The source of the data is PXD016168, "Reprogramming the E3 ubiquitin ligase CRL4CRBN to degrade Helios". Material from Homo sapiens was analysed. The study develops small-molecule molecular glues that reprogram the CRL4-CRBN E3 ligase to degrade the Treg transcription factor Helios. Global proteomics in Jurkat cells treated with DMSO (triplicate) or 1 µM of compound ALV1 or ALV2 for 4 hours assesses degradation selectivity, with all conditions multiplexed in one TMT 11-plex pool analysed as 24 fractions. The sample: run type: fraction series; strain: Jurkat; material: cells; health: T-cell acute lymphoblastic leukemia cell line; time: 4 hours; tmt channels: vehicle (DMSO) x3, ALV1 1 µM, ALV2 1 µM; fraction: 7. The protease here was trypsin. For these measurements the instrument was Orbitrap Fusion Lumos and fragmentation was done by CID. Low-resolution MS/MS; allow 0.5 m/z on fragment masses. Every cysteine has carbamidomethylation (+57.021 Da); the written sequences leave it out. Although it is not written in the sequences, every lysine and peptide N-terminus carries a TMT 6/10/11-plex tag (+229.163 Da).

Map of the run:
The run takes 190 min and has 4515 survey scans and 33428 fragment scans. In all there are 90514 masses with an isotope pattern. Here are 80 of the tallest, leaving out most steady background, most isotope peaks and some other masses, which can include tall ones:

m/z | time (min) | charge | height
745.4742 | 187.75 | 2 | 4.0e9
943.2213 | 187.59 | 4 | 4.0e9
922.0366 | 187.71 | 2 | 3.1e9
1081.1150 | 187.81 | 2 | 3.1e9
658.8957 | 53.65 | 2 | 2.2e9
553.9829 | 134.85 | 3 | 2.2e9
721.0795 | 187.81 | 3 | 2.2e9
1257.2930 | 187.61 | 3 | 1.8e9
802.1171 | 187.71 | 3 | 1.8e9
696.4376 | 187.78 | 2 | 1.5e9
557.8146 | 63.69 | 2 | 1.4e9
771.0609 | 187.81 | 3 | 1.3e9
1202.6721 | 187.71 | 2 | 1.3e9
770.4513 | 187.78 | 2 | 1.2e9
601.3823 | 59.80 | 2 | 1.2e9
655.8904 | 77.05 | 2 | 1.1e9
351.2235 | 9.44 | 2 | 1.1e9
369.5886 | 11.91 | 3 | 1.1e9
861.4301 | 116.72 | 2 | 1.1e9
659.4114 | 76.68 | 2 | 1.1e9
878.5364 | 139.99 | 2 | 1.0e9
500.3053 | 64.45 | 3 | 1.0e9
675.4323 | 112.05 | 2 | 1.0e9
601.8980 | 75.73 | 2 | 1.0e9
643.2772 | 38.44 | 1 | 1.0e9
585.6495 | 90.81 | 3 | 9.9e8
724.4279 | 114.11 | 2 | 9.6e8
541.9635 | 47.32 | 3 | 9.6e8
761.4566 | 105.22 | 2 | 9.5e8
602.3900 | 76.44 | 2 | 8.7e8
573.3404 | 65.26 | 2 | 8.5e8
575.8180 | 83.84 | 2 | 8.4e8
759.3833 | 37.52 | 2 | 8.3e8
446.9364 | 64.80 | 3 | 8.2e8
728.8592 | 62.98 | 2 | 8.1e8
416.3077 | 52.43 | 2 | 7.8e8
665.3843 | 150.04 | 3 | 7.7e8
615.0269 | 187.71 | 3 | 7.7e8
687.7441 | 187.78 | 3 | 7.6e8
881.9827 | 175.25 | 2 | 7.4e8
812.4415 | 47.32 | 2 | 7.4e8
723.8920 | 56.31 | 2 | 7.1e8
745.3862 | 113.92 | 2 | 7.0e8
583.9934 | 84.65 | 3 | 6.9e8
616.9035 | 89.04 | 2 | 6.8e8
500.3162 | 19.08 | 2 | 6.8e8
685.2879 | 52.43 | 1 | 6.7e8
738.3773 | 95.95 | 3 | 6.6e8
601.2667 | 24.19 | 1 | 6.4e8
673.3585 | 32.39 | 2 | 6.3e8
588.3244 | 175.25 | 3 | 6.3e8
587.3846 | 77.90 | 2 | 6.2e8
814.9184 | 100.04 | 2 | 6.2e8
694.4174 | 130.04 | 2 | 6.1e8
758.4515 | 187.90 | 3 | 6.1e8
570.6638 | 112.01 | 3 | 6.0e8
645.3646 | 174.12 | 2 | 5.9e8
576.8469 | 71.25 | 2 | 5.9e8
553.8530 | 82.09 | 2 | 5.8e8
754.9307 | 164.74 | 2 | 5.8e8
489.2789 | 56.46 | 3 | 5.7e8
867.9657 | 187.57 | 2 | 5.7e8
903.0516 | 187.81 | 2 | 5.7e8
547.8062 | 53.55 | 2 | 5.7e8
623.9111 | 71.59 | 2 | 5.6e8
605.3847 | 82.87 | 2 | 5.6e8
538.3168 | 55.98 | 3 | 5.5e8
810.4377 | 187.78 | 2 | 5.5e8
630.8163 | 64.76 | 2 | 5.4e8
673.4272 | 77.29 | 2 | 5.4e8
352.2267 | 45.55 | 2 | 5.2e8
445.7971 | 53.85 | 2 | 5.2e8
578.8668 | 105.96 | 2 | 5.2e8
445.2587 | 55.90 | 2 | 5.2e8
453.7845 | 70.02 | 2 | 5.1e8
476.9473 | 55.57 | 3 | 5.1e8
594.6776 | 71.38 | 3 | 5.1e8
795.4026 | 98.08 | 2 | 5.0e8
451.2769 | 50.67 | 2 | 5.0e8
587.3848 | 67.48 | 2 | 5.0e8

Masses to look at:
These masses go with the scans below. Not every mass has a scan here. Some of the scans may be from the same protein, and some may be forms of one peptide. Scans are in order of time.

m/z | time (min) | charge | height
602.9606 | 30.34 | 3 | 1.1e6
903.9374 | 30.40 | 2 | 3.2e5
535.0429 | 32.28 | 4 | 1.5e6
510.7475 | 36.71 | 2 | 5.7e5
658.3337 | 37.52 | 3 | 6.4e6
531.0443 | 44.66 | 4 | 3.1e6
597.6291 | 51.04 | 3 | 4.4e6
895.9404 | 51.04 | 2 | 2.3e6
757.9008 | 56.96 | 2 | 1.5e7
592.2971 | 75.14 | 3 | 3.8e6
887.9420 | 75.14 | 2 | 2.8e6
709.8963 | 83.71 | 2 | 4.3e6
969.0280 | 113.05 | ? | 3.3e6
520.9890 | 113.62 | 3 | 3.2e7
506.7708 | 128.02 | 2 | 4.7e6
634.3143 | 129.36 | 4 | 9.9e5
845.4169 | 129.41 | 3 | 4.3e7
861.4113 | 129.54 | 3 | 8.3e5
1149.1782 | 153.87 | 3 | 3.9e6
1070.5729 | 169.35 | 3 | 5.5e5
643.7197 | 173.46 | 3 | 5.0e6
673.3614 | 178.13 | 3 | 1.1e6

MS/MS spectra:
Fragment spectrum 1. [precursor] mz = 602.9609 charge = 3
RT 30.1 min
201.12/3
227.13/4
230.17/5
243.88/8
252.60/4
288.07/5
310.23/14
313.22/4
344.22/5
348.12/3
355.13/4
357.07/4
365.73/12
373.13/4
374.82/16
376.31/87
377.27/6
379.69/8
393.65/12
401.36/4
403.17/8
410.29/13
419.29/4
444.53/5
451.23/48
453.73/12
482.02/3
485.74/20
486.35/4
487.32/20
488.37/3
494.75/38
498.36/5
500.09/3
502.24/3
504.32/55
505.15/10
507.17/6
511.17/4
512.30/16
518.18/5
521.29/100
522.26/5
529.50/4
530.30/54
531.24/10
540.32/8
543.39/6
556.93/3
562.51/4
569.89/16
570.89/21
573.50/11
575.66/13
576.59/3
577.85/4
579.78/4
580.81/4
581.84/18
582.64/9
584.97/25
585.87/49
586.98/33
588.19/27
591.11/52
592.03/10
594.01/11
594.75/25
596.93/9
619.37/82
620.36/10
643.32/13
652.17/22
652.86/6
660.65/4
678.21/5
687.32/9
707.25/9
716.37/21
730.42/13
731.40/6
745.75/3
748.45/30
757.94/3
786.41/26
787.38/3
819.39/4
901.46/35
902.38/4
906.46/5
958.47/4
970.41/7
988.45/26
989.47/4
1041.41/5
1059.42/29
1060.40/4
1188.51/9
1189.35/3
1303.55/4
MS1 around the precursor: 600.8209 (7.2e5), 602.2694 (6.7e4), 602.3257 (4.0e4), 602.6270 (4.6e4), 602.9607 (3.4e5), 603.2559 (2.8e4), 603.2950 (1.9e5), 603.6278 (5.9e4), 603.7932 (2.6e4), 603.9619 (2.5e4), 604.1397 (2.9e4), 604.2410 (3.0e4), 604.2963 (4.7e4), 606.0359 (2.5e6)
Peak assignments:
376.31,y1
504.32,y2
619.37,y3
310.23,y3(2+)
748.45,y4
374.82,y4(2+)
819.39,y5
410.29,y5(2+)
906.46,y6
453.73,y6(2+)
540.32,b2
687.32,b3
786.41,b4
901.46,b5
451.23,b5(2+)
988.45,b6
494.75,b6(2+)
1059.42,b7
530.30,b7(2+)
1188.51,b8
594.75,b8(2+)
1303.55,b9
652.17,b9(2+)
716.37,b10(2+)
487.32,y2-NH3
730.42,y4-H2O
970.41,b6-H2O
485.74,b6-H2O(2+)
521.29,b7-H2O(2+)
585.87,b8-H2O(2+)
643.32,b9-H2O(2+)
512.30,a2
596.93,prec-H2O(3+)
377.27,y1 M+1
488.37,y2-NH3 M+1
505.15,y2 M+1
620.36,y3 M+1
787.38,b4 M+1
902.38,b5 M+1
989.47,b6 M+1
1060.40,b7 M+1
1189.35,b8 M+1
Match: YM[+15.9949]M[+15.9949]VDSAEDQK
Certainty: 0.99
Competing matches: -
Source protein: CUE domain-containing protein 2 (CUEDC2, Q9H467)

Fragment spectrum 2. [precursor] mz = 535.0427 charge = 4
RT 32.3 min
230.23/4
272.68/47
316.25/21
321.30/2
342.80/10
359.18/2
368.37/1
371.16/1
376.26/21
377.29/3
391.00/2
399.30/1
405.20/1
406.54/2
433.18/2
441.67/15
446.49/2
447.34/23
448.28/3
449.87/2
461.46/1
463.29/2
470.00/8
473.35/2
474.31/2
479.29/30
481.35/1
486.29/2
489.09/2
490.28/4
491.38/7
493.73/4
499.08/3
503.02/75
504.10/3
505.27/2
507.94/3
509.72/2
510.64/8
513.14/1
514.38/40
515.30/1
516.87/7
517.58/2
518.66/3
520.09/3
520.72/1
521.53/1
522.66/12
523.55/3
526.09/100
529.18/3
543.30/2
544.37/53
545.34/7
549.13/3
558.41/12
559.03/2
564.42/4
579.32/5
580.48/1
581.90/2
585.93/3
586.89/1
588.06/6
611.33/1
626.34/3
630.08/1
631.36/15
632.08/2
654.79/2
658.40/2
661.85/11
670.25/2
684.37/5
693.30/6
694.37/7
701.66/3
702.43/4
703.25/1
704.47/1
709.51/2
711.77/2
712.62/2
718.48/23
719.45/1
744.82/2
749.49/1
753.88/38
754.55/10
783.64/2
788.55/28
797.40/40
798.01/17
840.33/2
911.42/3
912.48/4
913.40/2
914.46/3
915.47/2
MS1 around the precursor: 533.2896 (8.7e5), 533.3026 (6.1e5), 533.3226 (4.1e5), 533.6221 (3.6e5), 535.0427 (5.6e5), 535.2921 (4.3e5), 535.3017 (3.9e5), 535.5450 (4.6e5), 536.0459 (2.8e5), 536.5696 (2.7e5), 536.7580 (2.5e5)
Peak assignments:
376.26,y1
447.34,y2
544.37,y3
272.68,y3(2+)
631.36,y4
316.25,y4(2+)
702.43,y5
514.38,b2
626.34,b9(2+)
661.85,b10(2+)
441.67,b10(3+)
718.48,b11(2+)
479.29,b11(3+)
753.88,b12(2+)
503.02,b12(3+)
797.40,b13(2+)
788.55,b13-H2O(2+)
486.29,a2
448.28,y2 M+1
515.30,b2 M+1
545.34,y3 M+1
703.25,y5 M+1
Match: M[+15.9949]HPSLSHSEALASPAK
Certainty: 0.99
Competing matches: -
Source protein: Rapamycin-insensitive companion of mTOR (RICTOR, Q6R327)

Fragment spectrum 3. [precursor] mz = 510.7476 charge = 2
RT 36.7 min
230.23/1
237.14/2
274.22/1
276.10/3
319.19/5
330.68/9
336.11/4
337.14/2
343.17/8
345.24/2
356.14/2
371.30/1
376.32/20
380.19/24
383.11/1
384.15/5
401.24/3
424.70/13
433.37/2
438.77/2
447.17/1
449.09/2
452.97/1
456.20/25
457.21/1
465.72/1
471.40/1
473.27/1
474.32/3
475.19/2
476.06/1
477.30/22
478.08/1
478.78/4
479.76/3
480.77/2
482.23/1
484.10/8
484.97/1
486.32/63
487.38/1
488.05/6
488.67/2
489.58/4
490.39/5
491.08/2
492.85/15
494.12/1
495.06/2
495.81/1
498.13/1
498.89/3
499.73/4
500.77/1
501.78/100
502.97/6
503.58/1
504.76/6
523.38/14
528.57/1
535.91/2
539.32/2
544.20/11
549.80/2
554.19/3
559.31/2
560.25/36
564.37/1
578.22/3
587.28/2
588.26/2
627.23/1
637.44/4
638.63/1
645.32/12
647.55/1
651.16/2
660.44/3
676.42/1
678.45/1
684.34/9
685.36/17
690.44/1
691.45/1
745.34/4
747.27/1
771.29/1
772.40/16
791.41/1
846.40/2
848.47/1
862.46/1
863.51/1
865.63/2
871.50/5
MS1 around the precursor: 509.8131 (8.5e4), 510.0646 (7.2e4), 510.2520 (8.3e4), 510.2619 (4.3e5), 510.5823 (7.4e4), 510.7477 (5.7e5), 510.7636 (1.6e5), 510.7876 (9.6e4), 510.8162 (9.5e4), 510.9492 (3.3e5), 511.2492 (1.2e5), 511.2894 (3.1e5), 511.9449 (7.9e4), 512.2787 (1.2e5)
Peak assignments: none made
Match: unassigned

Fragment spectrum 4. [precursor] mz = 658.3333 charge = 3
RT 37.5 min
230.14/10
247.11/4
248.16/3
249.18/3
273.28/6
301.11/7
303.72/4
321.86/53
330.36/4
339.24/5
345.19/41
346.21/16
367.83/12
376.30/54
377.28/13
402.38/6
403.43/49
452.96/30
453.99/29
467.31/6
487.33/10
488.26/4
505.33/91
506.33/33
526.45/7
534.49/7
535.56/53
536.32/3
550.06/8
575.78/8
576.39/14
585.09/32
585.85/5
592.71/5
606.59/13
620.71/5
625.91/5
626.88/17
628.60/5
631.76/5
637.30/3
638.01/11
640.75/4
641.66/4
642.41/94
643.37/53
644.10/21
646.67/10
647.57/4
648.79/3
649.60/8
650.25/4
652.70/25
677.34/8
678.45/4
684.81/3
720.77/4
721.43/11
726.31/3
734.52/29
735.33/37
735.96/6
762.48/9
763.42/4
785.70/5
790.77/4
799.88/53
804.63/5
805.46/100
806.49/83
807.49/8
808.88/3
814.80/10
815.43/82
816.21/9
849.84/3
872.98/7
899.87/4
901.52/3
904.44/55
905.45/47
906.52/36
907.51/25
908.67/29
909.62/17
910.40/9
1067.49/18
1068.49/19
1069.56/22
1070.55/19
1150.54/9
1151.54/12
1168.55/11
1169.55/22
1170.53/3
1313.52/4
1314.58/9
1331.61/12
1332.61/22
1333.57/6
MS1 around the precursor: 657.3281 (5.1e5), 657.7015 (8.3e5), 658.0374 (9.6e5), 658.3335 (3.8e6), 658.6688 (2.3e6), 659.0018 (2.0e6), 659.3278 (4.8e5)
Peak assignments:
376.30,y1
505.33,y2
642.41,y3
321.86,y3(2+)
805.46,y4
906.52,y5
1069.56,y6
535.56,y6(2+)
814.80,y12(2+)
345.19,b1
677.34,b4
367.83,b5(2+)
904.44,b7
452.96,b7(2+)
1067.49,b8
1331.61,b10
1314.58,b10-NH3
403.43,b6(2+) or y4(2+)
487.33,y2-H2O or b2-H2O
585.09,y7(2+) or b9(2+)
735.33,b11(2+) or y11(2+)
1151.54,b9-NH3 or y7-NH3
1168.55,b9 or y7
652.70,prec-H2O(3+)
377.28,y1 M+1
506.33,y2 M+1
678.45,b4 M+1
907.51,y5 M+1
Match: N[+0.9840]CTAGAVYTYHEK
Certainty: 0.90
Competing matches: -
Source protein: Nitric oxide synthase-interacting protein (NOSIP, Q9Y314)

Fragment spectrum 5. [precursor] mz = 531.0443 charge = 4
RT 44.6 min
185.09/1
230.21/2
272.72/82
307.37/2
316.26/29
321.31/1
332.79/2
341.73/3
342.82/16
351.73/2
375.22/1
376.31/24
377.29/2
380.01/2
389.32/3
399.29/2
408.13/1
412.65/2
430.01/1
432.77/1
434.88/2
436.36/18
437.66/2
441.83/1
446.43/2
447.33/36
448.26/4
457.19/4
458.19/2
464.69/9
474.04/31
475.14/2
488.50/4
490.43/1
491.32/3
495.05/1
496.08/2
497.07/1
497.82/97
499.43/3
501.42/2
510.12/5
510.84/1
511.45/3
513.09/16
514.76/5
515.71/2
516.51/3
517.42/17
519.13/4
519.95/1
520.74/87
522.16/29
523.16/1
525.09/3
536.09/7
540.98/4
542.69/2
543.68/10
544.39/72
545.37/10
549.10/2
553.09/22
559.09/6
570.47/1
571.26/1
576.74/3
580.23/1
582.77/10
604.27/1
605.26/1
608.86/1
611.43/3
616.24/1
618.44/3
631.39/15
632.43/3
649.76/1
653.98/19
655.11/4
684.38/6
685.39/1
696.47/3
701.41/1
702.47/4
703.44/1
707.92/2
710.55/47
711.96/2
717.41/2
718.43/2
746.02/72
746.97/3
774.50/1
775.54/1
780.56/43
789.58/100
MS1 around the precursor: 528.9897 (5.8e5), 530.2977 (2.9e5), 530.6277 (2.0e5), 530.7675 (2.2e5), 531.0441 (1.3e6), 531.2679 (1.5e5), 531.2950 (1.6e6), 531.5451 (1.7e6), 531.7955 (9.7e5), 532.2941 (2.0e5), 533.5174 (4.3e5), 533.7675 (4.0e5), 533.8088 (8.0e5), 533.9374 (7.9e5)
Against scan 2, this peptide measures about 15.99 Da lighter. The peaks in common include scan 2's y1, y2, y3, y3(2+), y4, y4(2+) and y5. Moved by the same mass, divided by the ion's charge: that scan's b9(2+) to 618.44, b10(2+) to 653.98, b10(3+) to 436.36, b11(2+) to 710.55, b11(3+) to 474.04.
Peak assignments:
376.31,y1
447.33,y2
544.39,y3
272.72,y3(2+)
631.39,y4
316.26,y4(2+)
702.47,y5
341.73,b4(2+)
618.44,b9(2+)
653.98,b10(2+)
436.36,b10(3+)
710.55,b11(2+)
474.04,b11(3+)
746.02,b12(2+)
497.82,b12(3+)
789.58,b13(2+)
582.77,b15(3+)
780.56,b13-H2O(2+)
377.29,y1 M+1
448.26,y2 M+1
545.37,y3 M+1
632.43,y4 M+1
703.44,y5 M+1
Match: MHPSLSHSEALASPAK
Certainty: 0.99
Competing matches: -
Source protein: Rapamycin-insensitive companion of mTOR (RICTOR, Q6R327)

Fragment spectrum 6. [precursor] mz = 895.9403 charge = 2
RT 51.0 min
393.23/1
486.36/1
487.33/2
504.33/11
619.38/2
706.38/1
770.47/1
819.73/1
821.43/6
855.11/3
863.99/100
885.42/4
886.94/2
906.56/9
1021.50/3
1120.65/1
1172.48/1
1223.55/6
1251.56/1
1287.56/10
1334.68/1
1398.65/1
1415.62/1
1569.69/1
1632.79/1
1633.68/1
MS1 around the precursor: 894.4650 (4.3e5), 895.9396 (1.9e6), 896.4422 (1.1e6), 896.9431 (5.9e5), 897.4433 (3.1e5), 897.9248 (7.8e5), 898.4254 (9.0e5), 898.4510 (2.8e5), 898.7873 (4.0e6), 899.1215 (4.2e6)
Compared with scan 1, this peptide measures about 15.99 Da lighter. The peaks in common include that scan's y2, y3 and y6. Shifted by that mass: that scan's b5 to 885.42, b9 to 1287.56.
Peak assignments:
504.33,y2
619.38,y3
906.56,y6
1021.50,y7
393.23,b1
885.42,b5
1287.56,b9
1415.62,b10
486.36,y2-H2O
Match: YM[+15.9949]MVDSAEDQK
Certainty: 0.85
Competing matches: YMM[+15.9949]VDSAEDQK (prob. 0.15)
Source protein: CUE domain-containing protein 2 (CUEDC2, Q9H467)

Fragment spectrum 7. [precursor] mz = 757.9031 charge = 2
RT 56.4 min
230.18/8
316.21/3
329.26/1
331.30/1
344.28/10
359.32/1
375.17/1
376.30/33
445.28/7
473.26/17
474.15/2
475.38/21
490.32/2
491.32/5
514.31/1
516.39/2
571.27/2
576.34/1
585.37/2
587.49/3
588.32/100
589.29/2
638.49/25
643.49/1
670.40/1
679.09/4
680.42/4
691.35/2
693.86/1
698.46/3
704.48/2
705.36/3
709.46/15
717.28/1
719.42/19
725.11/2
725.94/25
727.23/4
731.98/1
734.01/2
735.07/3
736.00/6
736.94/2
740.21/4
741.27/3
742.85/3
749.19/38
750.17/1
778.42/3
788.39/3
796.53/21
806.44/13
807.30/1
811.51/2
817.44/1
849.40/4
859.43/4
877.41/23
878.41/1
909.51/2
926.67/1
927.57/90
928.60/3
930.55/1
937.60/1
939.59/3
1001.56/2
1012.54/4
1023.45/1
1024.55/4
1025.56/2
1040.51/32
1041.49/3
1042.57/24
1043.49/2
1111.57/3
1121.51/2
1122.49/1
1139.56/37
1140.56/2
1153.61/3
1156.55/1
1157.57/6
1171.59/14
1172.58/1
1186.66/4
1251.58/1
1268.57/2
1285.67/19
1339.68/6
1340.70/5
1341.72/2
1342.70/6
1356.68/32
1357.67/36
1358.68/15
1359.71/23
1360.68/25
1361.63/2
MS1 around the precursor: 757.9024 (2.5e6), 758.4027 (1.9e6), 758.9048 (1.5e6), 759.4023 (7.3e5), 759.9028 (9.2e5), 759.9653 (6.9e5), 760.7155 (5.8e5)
Peak assignments:
376.30,y1
475.38,y2
638.49,y3
709.46,y4
796.53,y5
927.57,y6
1042.57,y7
1171.59,y8
344.28,b1
473.26,b2
588.32,b3
719.42,b4
806.44,b5
877.41,b6
1040.51,b7
1139.56,b8
1024.55,y7-H2O
1153.61,y8-H2O
788.39,b5-H2O
859.43,b6-H2O
1121.51,b8-H2O
316.21,a1
445.28,a2
691.35,a4
849.40,a6
1012.54,a7
1111.57,a8
749.19,prec-H2O(2+)
474.15,b2 M+1
589.29,b3 M+1
807.30,b5 M+1
878.41,b6 M+1
928.60,y6 M+1
1041.49,b7 M+1
1043.49,y7 M+1
1140.56,b8 M+1
1172.58,y8 M+1
Match: NEDMSAYVK
Certainty: 0.99
Competing matches: -
Source protein: YEATS domain-containing protein 4 (YEATS4, O95619)

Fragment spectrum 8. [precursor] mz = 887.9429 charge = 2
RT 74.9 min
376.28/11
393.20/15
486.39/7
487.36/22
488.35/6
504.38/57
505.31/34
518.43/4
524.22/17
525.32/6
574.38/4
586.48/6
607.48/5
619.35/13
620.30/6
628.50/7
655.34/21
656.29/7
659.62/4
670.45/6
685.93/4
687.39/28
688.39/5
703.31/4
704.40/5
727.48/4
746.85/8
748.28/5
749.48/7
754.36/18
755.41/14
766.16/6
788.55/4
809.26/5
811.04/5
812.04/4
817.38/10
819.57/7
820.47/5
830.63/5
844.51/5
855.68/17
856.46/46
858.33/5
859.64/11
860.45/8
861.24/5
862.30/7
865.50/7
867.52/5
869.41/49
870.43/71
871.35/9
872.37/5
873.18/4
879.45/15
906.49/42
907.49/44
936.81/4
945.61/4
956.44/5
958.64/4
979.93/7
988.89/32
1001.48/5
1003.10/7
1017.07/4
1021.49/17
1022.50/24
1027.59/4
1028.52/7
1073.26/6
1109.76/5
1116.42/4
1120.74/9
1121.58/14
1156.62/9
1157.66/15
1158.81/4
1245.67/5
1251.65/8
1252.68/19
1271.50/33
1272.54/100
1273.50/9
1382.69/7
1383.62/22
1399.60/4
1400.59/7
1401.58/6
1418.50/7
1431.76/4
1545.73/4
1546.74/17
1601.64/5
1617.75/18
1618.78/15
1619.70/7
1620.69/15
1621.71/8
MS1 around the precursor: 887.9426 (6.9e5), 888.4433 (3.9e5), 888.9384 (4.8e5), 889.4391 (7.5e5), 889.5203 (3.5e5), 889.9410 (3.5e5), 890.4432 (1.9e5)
Against scan 6, the neutral mass is about 15.99 Da lighter. Shared peaks include scan 6's b1, y2, y3, y6 and y7. Moved by the same mass: scan 6's b5 to 869.41, b9 to 1271.50, b10 to 1399.60.
Peak assignments:
376.28,y1
504.38,y2
619.35,y3
748.28,y4
819.57,y5
906.49,y6
1021.49,y7
1120.74,y8
1251.65,y9
1382.69,y10
393.20,b1
524.22,b2
655.34,b3
754.36,b4
869.41,b5
956.44,b6
1027.59,b7
1156.62,b8
1271.50,b9
1399.60,b10
486.39,y2-H2O
487.36,y2-NH3
488.35,y2-NH3 M+1
525.32,b2 M+1
620.30,y3 M+1
656.29,b3 M+1
Match: YMMVDSAEDQK
Certainty: 0.99
Competing matches: -
Source protein: CUE domain-containing protein 2 (CUEDC2, Q9H467)

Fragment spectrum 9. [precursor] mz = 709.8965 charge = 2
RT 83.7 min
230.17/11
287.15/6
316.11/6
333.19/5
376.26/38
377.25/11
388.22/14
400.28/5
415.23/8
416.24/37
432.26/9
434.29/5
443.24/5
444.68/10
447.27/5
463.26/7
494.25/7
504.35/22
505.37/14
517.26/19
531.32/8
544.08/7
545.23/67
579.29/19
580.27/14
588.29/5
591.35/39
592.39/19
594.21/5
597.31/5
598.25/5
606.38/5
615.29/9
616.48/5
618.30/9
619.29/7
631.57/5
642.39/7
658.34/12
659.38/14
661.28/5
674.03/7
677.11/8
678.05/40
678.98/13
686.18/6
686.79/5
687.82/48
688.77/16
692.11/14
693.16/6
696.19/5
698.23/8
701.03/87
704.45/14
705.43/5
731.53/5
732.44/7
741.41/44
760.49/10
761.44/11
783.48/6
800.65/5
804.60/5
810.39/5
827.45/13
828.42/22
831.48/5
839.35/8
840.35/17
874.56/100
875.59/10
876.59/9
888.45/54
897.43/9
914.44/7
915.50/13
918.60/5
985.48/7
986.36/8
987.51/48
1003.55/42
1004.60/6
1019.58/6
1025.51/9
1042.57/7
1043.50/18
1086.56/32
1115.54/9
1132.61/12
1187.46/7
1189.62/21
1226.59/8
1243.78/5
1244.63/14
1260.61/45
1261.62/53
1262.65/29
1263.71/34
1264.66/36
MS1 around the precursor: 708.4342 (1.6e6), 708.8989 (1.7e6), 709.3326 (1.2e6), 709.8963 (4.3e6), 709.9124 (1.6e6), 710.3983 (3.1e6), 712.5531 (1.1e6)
Peak assignments:
333.19,y3
432.26,y4
531.32,y5
874.56,y8
1003.55,y9
1132.61,y10
287.15,b1
416.24,b2
545.23,b3
642.39,b4
741.41,b5
888.45,b6
987.51,b7
1086.56,b8
1244.63,b10
316.11,y3-NH3
415.23,y4-NH3
661.28,y6-NH3
760.49,y7-NH3
985.48,y9-H2O
1115.54,y10-NH3
1226.59,b10-H2O
388.22,a2
517.26,a3
701.03,prec-H2O(2+)
875.59,y8 M+1
1004.60,y9 M+1
Match: GEEPVFVVTGR
Certainty: 0.99
Competing matches: -
Source protein: RNA-binding protein MEX3B (MEX3B, Q6ZN04)

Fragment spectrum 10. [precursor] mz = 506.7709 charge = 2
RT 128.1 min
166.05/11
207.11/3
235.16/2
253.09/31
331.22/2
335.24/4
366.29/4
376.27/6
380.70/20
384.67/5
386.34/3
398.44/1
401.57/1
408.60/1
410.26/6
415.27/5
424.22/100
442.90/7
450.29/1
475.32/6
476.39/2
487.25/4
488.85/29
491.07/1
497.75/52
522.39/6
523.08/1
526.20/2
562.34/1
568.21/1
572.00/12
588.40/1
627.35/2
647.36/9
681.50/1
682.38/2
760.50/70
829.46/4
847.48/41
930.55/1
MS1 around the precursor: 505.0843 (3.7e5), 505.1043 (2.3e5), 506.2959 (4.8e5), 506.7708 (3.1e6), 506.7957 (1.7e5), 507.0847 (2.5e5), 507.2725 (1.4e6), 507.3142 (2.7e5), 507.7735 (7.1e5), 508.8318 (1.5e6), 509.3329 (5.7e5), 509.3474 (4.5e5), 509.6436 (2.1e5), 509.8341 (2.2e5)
Peak assignments:
166.05,y1
253.09,y2
366.29,y3
526.20,y4
386.34,b2
487.25,b3
647.36,b4
760.50,b5
847.48,b6
235.16,y2-H2O
829.46,b6-H2O
497.75,prec-H2O(2+)
Match: GVTCLSF
Certainty: 0.99
Competing matches: -
Source protein: WD40 repeat-containing protein SMU1 (SMU1, Q2TAY7)

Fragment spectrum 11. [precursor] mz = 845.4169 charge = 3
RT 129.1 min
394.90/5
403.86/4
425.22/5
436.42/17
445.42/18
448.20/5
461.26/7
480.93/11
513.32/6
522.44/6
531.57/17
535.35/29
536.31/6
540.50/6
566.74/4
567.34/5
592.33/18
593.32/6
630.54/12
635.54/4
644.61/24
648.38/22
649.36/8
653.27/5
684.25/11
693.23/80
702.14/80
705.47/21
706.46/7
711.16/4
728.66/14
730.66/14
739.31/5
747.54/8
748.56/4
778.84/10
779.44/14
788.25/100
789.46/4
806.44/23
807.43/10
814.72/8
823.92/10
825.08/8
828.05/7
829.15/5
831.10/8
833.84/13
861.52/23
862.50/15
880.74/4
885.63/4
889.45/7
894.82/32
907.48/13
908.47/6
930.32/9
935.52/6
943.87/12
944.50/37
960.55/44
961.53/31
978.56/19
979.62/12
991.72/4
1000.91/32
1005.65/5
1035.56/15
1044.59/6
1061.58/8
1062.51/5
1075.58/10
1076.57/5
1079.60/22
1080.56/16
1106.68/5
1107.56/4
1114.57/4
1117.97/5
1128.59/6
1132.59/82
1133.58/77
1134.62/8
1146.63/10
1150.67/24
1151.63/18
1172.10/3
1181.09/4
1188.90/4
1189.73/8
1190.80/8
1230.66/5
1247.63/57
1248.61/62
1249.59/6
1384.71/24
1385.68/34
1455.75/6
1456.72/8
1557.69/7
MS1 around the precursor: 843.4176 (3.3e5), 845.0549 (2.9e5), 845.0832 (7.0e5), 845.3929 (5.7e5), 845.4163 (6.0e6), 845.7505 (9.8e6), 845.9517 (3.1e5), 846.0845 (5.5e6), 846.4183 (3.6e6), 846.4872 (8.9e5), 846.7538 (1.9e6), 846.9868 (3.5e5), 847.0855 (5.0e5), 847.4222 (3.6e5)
Peak assignments:
448.20,y3
535.35,y4
648.38,y5
747.54,y6
861.52,y7
960.55,y8
1075.58,y9
1132.59,y10
566.74,y10(2+)
1247.63,y11
1384.71,y12
693.23,y12(2+)
1455.75,y13
728.66,y13(2+)
814.72,y15(2+)
461.26,b2
592.33,b3
705.47,b4
806.44,b5
907.48,b6
978.56,b7
1079.60,b8
1150.67,b9
644.61,b10(2+)
702.14,b11(2+)
730.66,b12(2+)
788.25,b13(2+)
894.82,b15(2+)
943.87,b16(2+)
1000.91,b17(2+)
1114.57,y10-H2O
1230.66,y11-NH3
889.45,b6-H2O
1061.58,b8-H2O
778.84,y14(2+) or b13-H2O(2+)
536.31,y4 M+1
593.32,b3 M+1
649.36,y5 M+1
706.46,b4 M+1
748.56,y6 M+1
807.43,b5 M+1
862.50,y7 M+1
908.47,b6 M+1
961.53,y8 M+1
979.62,b7 M+1
1062.51,b8-H2O M+1
1076.57,y9 M+1
1080.56,b8 M+1
1151.63,b9 M+1
Match: ACMLTTATAHDGDVNVISWSR
Certainty: 0.99
Competing matches: -
Source protein: Glutamate-rich WD repeat-containing protein 1 (GRWD1, Q9BQ67)

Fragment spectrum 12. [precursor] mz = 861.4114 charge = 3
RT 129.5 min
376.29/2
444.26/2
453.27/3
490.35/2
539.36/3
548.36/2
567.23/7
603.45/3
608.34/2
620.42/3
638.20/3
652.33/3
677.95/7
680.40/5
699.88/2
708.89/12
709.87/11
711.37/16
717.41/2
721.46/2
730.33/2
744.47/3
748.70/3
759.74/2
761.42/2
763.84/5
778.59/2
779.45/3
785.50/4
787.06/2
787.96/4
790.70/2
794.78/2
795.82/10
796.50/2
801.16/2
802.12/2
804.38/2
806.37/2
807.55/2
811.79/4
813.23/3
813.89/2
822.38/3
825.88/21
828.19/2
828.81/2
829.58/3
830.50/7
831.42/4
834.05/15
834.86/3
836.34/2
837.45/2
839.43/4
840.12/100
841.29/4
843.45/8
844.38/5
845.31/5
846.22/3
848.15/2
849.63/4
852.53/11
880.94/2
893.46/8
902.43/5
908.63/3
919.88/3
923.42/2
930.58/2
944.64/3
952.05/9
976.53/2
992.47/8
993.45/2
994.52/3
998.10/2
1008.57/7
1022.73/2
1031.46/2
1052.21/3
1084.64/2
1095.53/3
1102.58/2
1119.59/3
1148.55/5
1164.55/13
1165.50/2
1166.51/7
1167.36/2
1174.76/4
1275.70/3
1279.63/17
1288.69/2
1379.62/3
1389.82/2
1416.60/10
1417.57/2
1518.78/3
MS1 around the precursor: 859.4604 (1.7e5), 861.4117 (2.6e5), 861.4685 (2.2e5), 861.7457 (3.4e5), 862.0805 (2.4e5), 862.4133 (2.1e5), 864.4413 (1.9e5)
Peak assignments:
567.23,y4
680.40,y5
779.45,y6
893.46,y7
992.47,y8
1164.55,y10
1279.63,y11
1416.60,y12
708.89,y12(2+)
744.47,y13(2+)
830.50,y15(2+)
721.46,b4
822.38,b5
923.42,b6
994.52,b7
1095.53,b8
1166.51,b9
652.33,b10(2+)
795.82,b13(2+)
902.43,b15(2+)
952.05,b16(2+)
1008.57,b17(2+)
976.53,b7-H2O
1148.55,b9-H2O
993.45,y8 M+1
1165.50,y10 M+1
1167.36,b9 M+1
1417.57,y12 M+1
Match: ACM[+15.9949]LTTATAHDGDVNVISW[+31.9898]SR
Certainty: 0.85
Competing matches: something else (prob. 0.15)
Source protein: Glutamate-rich WD repeat-containing protein 1 (GRWD1, Q9BQ67)

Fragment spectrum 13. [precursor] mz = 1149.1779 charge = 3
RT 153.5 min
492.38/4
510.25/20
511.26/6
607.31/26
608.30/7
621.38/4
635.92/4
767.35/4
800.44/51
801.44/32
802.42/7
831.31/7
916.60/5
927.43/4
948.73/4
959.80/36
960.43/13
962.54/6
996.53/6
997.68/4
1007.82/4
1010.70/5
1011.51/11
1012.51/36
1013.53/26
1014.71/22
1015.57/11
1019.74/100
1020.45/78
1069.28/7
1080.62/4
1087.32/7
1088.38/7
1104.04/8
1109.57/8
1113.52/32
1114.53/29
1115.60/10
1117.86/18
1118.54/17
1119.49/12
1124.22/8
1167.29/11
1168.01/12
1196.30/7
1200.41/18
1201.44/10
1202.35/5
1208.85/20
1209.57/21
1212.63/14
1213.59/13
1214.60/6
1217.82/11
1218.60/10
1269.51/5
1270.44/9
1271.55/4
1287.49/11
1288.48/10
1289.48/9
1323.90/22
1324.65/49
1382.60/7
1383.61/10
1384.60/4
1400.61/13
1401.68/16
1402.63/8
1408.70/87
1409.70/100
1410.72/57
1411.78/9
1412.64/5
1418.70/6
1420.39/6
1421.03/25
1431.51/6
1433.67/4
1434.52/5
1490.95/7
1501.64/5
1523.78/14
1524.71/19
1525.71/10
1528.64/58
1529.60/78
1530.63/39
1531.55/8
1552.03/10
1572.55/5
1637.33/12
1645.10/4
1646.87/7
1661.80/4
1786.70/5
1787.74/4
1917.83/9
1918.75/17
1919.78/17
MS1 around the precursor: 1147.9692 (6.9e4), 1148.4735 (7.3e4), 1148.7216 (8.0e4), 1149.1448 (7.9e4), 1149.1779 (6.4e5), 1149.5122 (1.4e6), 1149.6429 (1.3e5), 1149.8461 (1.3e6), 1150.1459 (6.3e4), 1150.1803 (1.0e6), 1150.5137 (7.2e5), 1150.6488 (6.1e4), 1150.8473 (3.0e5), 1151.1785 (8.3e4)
Peak assignments:
800.44,y6
1012.51,y8
1113.52,y9
1212.63,y10
1408.70,y12
1523.78,y13
1917.83,y16
959.80,y16(2+)
1420.39,y23(2+)
492.38,b2
607.31,b3
767.35,b4
927.43,b5
1087.32,b6
1200.41,b7
1287.49,b8
1400.61,b9
1528.64,b10
1019.74,b14(2+)
1117.86,b16(2+)
1167.29,b17(2+)
1217.82,b18(2+)
1323.90,b20(2+)
1433.67,b22(2+)
1069.28,b6-H2O
1269.51,b8-H2O
1382.60,b9-H2O
608.30,b3 M+1
801.44,y6 M+1
1013.53,y8 M+1
1201.44,b7 M+1
1288.48,b8 M+1
Match: DFDCCCLSLQPCHDPVVTPDGYLYER
Certainty: 0.99
Competing matches: -
Source protein: Nitric oxide synthase-interacting protein (NOSIP, Q9Y314)

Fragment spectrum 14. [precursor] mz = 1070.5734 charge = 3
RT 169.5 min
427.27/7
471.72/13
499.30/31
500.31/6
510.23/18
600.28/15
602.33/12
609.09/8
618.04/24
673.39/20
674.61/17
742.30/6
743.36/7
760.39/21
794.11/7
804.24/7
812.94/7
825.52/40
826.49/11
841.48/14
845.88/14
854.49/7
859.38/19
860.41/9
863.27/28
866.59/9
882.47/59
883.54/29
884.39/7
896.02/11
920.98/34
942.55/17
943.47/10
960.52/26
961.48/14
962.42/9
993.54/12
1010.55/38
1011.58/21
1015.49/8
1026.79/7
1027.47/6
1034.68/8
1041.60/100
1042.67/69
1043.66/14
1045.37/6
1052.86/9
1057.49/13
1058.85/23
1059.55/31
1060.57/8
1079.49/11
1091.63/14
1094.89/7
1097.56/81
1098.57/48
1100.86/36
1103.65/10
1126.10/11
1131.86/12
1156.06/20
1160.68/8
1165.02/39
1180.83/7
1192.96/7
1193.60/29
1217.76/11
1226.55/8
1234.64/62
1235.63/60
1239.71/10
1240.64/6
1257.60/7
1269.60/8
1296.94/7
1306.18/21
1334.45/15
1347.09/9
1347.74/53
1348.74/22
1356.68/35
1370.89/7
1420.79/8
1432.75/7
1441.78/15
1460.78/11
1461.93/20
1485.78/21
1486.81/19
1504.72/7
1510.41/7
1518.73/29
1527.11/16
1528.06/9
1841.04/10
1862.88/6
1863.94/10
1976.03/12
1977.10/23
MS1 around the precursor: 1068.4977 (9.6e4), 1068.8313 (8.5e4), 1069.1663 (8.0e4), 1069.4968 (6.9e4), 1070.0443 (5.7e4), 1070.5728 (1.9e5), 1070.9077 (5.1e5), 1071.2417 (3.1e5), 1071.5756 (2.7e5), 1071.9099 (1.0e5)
Peak assignments:
499.30,y4
600.28,y5
825.52,y7
882.47,y8
1010.55,y9
1097.56,y10
1234.64,y11
618.04,y11(2+)
1347.74,y12
1460.78,y13
863.27,y15(2+)
1027.47,y18(2+)
1126.10,y20(2+)
602.33,b4
673.39,b5
760.39,b6
859.38,b7
960.52,b8
1059.55,b9
1257.60,b11
1370.89,b12
1485.78,b13
794.11,b14(2+)
1862.88,b16
1976.03,b17
1057.49,b18(2+)
1100.86,b19(2+)
1165.02,b20(2+)
1193.60,b21(2+)
1306.18,b23(2+)
1356.68,b24(2+)
1461.93,b26(2+)
1518.73,b27(2+)
993.54,y9-NH3
1079.49,y10-H2O
841.48,b7-H2O
942.55,b8-H2O
1041.60,b9-H2O
1239.71,b11-H2O
866.59,b15-H2O(2+)
1091.63,b19-H2O(2+)
500.31,y4 M+1
826.49,y7 M+1
860.41,b7 M+1
883.54,y8 M+1
943.47,b8-H2O M+1
961.48,b8 M+1
1011.58,y9 M+1
1042.67,b9-H2O M+1
1060.57,b9 M+1
1098.57,y10 M+1
1235.63,y11 M+1
1240.64,b11-H2O M+1
1348.74,y12 M+1
1486.81,b13 M+1
Match: VSGEASVTVPTIDTYLLHSQGPQTPNIR
Certainty: 0.99
Competing matches: -
Source protein: Protein bicaudal D homolog 1 (BICD1, Q96G01)

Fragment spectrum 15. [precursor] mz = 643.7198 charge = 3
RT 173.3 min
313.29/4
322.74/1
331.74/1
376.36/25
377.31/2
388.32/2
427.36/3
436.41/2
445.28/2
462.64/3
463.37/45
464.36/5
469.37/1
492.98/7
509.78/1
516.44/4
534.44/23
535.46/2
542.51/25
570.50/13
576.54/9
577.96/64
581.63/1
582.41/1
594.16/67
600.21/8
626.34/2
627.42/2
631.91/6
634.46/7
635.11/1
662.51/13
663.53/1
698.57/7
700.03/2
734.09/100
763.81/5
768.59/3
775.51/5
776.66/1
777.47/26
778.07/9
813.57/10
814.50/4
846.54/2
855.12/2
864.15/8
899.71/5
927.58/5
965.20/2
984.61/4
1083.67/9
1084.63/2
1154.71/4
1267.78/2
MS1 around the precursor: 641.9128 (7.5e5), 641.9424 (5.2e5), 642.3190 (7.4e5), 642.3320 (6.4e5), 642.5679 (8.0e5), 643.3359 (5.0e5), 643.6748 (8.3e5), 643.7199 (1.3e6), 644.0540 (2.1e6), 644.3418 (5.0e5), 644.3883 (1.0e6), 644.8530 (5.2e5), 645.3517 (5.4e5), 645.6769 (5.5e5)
Peak assignments:
376.36,y1
463.37,y2
534.44,y3
662.51,y4
775.51,y5
927.58,b6
984.61,b7
1083.67,b8
542.51,b8(2+)
1154.71,b9
577.96,b9(2+)
1267.78,b10
634.46,b10(2+)
698.57,b11(2+)
734.09,b12(2+)
777.47,b13(2+)
516.44,y3-H2O
768.59,b13-H2O(2+)
377.31,y1 M+1
464.36,y2 M+1
535.46,y3 M+1
663.53,y4 M+1
776.66,y5 M+1
1084.63,b8 M+1
Match: LEDQVIGVALQASK
Certainty: 0.99
Competing matches: -
Source protein: Isoform 2 of Glutamine and serine-rich protein 1 (QSER1, Q2KHR3-2) (or a close relative)

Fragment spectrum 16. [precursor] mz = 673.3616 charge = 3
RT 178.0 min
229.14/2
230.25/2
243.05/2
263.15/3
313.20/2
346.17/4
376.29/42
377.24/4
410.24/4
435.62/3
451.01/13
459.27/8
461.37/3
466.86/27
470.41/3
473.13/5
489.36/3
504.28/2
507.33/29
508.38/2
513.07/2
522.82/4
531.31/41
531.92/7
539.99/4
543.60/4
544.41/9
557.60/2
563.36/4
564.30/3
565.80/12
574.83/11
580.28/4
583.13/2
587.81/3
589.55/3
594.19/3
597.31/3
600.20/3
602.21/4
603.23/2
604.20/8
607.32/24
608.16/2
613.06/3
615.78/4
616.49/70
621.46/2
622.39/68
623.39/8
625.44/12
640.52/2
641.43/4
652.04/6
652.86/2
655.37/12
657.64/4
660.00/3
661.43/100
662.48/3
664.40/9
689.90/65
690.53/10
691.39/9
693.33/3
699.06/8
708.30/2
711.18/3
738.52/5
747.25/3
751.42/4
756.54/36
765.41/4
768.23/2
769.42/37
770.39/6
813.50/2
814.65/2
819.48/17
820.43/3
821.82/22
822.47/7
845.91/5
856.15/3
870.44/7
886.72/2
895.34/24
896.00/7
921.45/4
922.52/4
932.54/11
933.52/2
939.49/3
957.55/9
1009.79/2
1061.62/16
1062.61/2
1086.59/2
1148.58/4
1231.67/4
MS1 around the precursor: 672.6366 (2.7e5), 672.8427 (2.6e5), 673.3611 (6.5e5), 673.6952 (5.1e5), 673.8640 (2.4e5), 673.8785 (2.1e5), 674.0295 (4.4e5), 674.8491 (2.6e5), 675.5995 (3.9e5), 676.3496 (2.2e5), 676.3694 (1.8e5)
Peak assignments:
376.29,y1
507.33,y2
622.39,y3
769.42,y4
870.44,y5
957.55,y6
1086.59,y7
664.40,y9(2+)
544.41,b3
819.48,b5
932.54,b6
466.86,b6(2+)
1061.62,b7
531.31,b7(2+)
1148.58,b8
574.83,b8(2+)
625.44,b9(2+)
699.06,b10(2+)
756.54,b11(2+)
821.82,b12(2+)
489.36,y2-H2O
751.42,y4-H2O
655.37,y9-H2O(2+)
565.80,b8-H2O(2+)
1231.67,b9-H2O
616.49,b9-H2O(2+)
689.90,b10-H2O(2+)
377.24,y1 M+1
508.38,y2 M+1
623.39,y3 M+1
770.39,y4 M+1
820.43,b5 M+1
933.52,b6 M+1
1062.61,b7 M+1
Match: SQVFQLESTFDMK
Certainty: 0.99
Competing matches: -
Source protein: Homeobox protein HMX3 (HMX3, A6NHT5)

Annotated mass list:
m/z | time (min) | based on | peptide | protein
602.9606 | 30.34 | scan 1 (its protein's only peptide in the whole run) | YM[+15.9949]M[+15.9949]VDSAEDQK | CUEDC2 (rests on one peptide)
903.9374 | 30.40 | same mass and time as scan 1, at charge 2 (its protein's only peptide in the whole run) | YM[+15.9949]M[+15.9949]VDSAEDQK | CUEDC2 (rests on one peptide)
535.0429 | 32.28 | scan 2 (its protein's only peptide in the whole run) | M[+15.9949]HPSLSHSEALASPAK | RICTOR (rests on one peptide)
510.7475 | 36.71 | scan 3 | no label | -
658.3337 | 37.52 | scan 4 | N[+0.9840]CTAGAVYTYHEK | NOSIP
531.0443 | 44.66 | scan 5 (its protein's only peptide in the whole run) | MHPSLSHSEALASPAK | RICTOR (rests on one peptide)
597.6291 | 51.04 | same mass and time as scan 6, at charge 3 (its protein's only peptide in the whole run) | YM[+15.9949]MVDSAEDQK (site uncertain) | CUEDC2 (rests on one peptide)
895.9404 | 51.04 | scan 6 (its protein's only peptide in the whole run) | YM[+15.9949]MVDSAEDQK (site uncertain) | CUEDC2 (rests on one peptide)
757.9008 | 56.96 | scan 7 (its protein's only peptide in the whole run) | NEDMSAYVK | YEATS4 (rests on one peptide)
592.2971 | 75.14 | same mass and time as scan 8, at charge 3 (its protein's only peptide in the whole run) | YMMVDSAEDQK | CUEDC2 (rests on one peptide)
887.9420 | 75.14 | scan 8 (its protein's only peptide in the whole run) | YMMVDSAEDQK | CUEDC2 (rests on one peptide)
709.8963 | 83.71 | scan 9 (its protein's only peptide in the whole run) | GEEPVFVVTGR | MEX3B (rests on one peptide)
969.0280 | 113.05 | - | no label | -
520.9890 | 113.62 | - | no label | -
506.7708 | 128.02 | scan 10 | GVTCLSF | SMU1
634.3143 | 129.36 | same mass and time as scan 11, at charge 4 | ACMLTTATAHDGDVNVISWSR | GRWD1
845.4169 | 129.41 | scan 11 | ACMLTTATAHDGDVNVISWSR | GRWD1
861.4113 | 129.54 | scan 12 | ACM[+15.9949]LTTATAHDGDVNVISW[+31.9898]SR | GRWD1
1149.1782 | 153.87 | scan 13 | DFDCCCLSLQPCHDPVVTPDGYLYER | NOSIP
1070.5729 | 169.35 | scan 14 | VSGEASVTVPTIDTYLLHSQGPQTPNIR | BICD1
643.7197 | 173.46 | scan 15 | LEDQVIGVALQASK | QSER1 (or a close relative)
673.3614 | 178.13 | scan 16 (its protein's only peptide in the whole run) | SQVFQLESTFDMK | HMX3 (rests on one peptide)

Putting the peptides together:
- Scans 4 and 13: 2 peptides of Nitric oxide synthase-interacting protein (NOSIP, Q9Y314). These scans cover residues 7-19 and 42-67 of its 301 residues.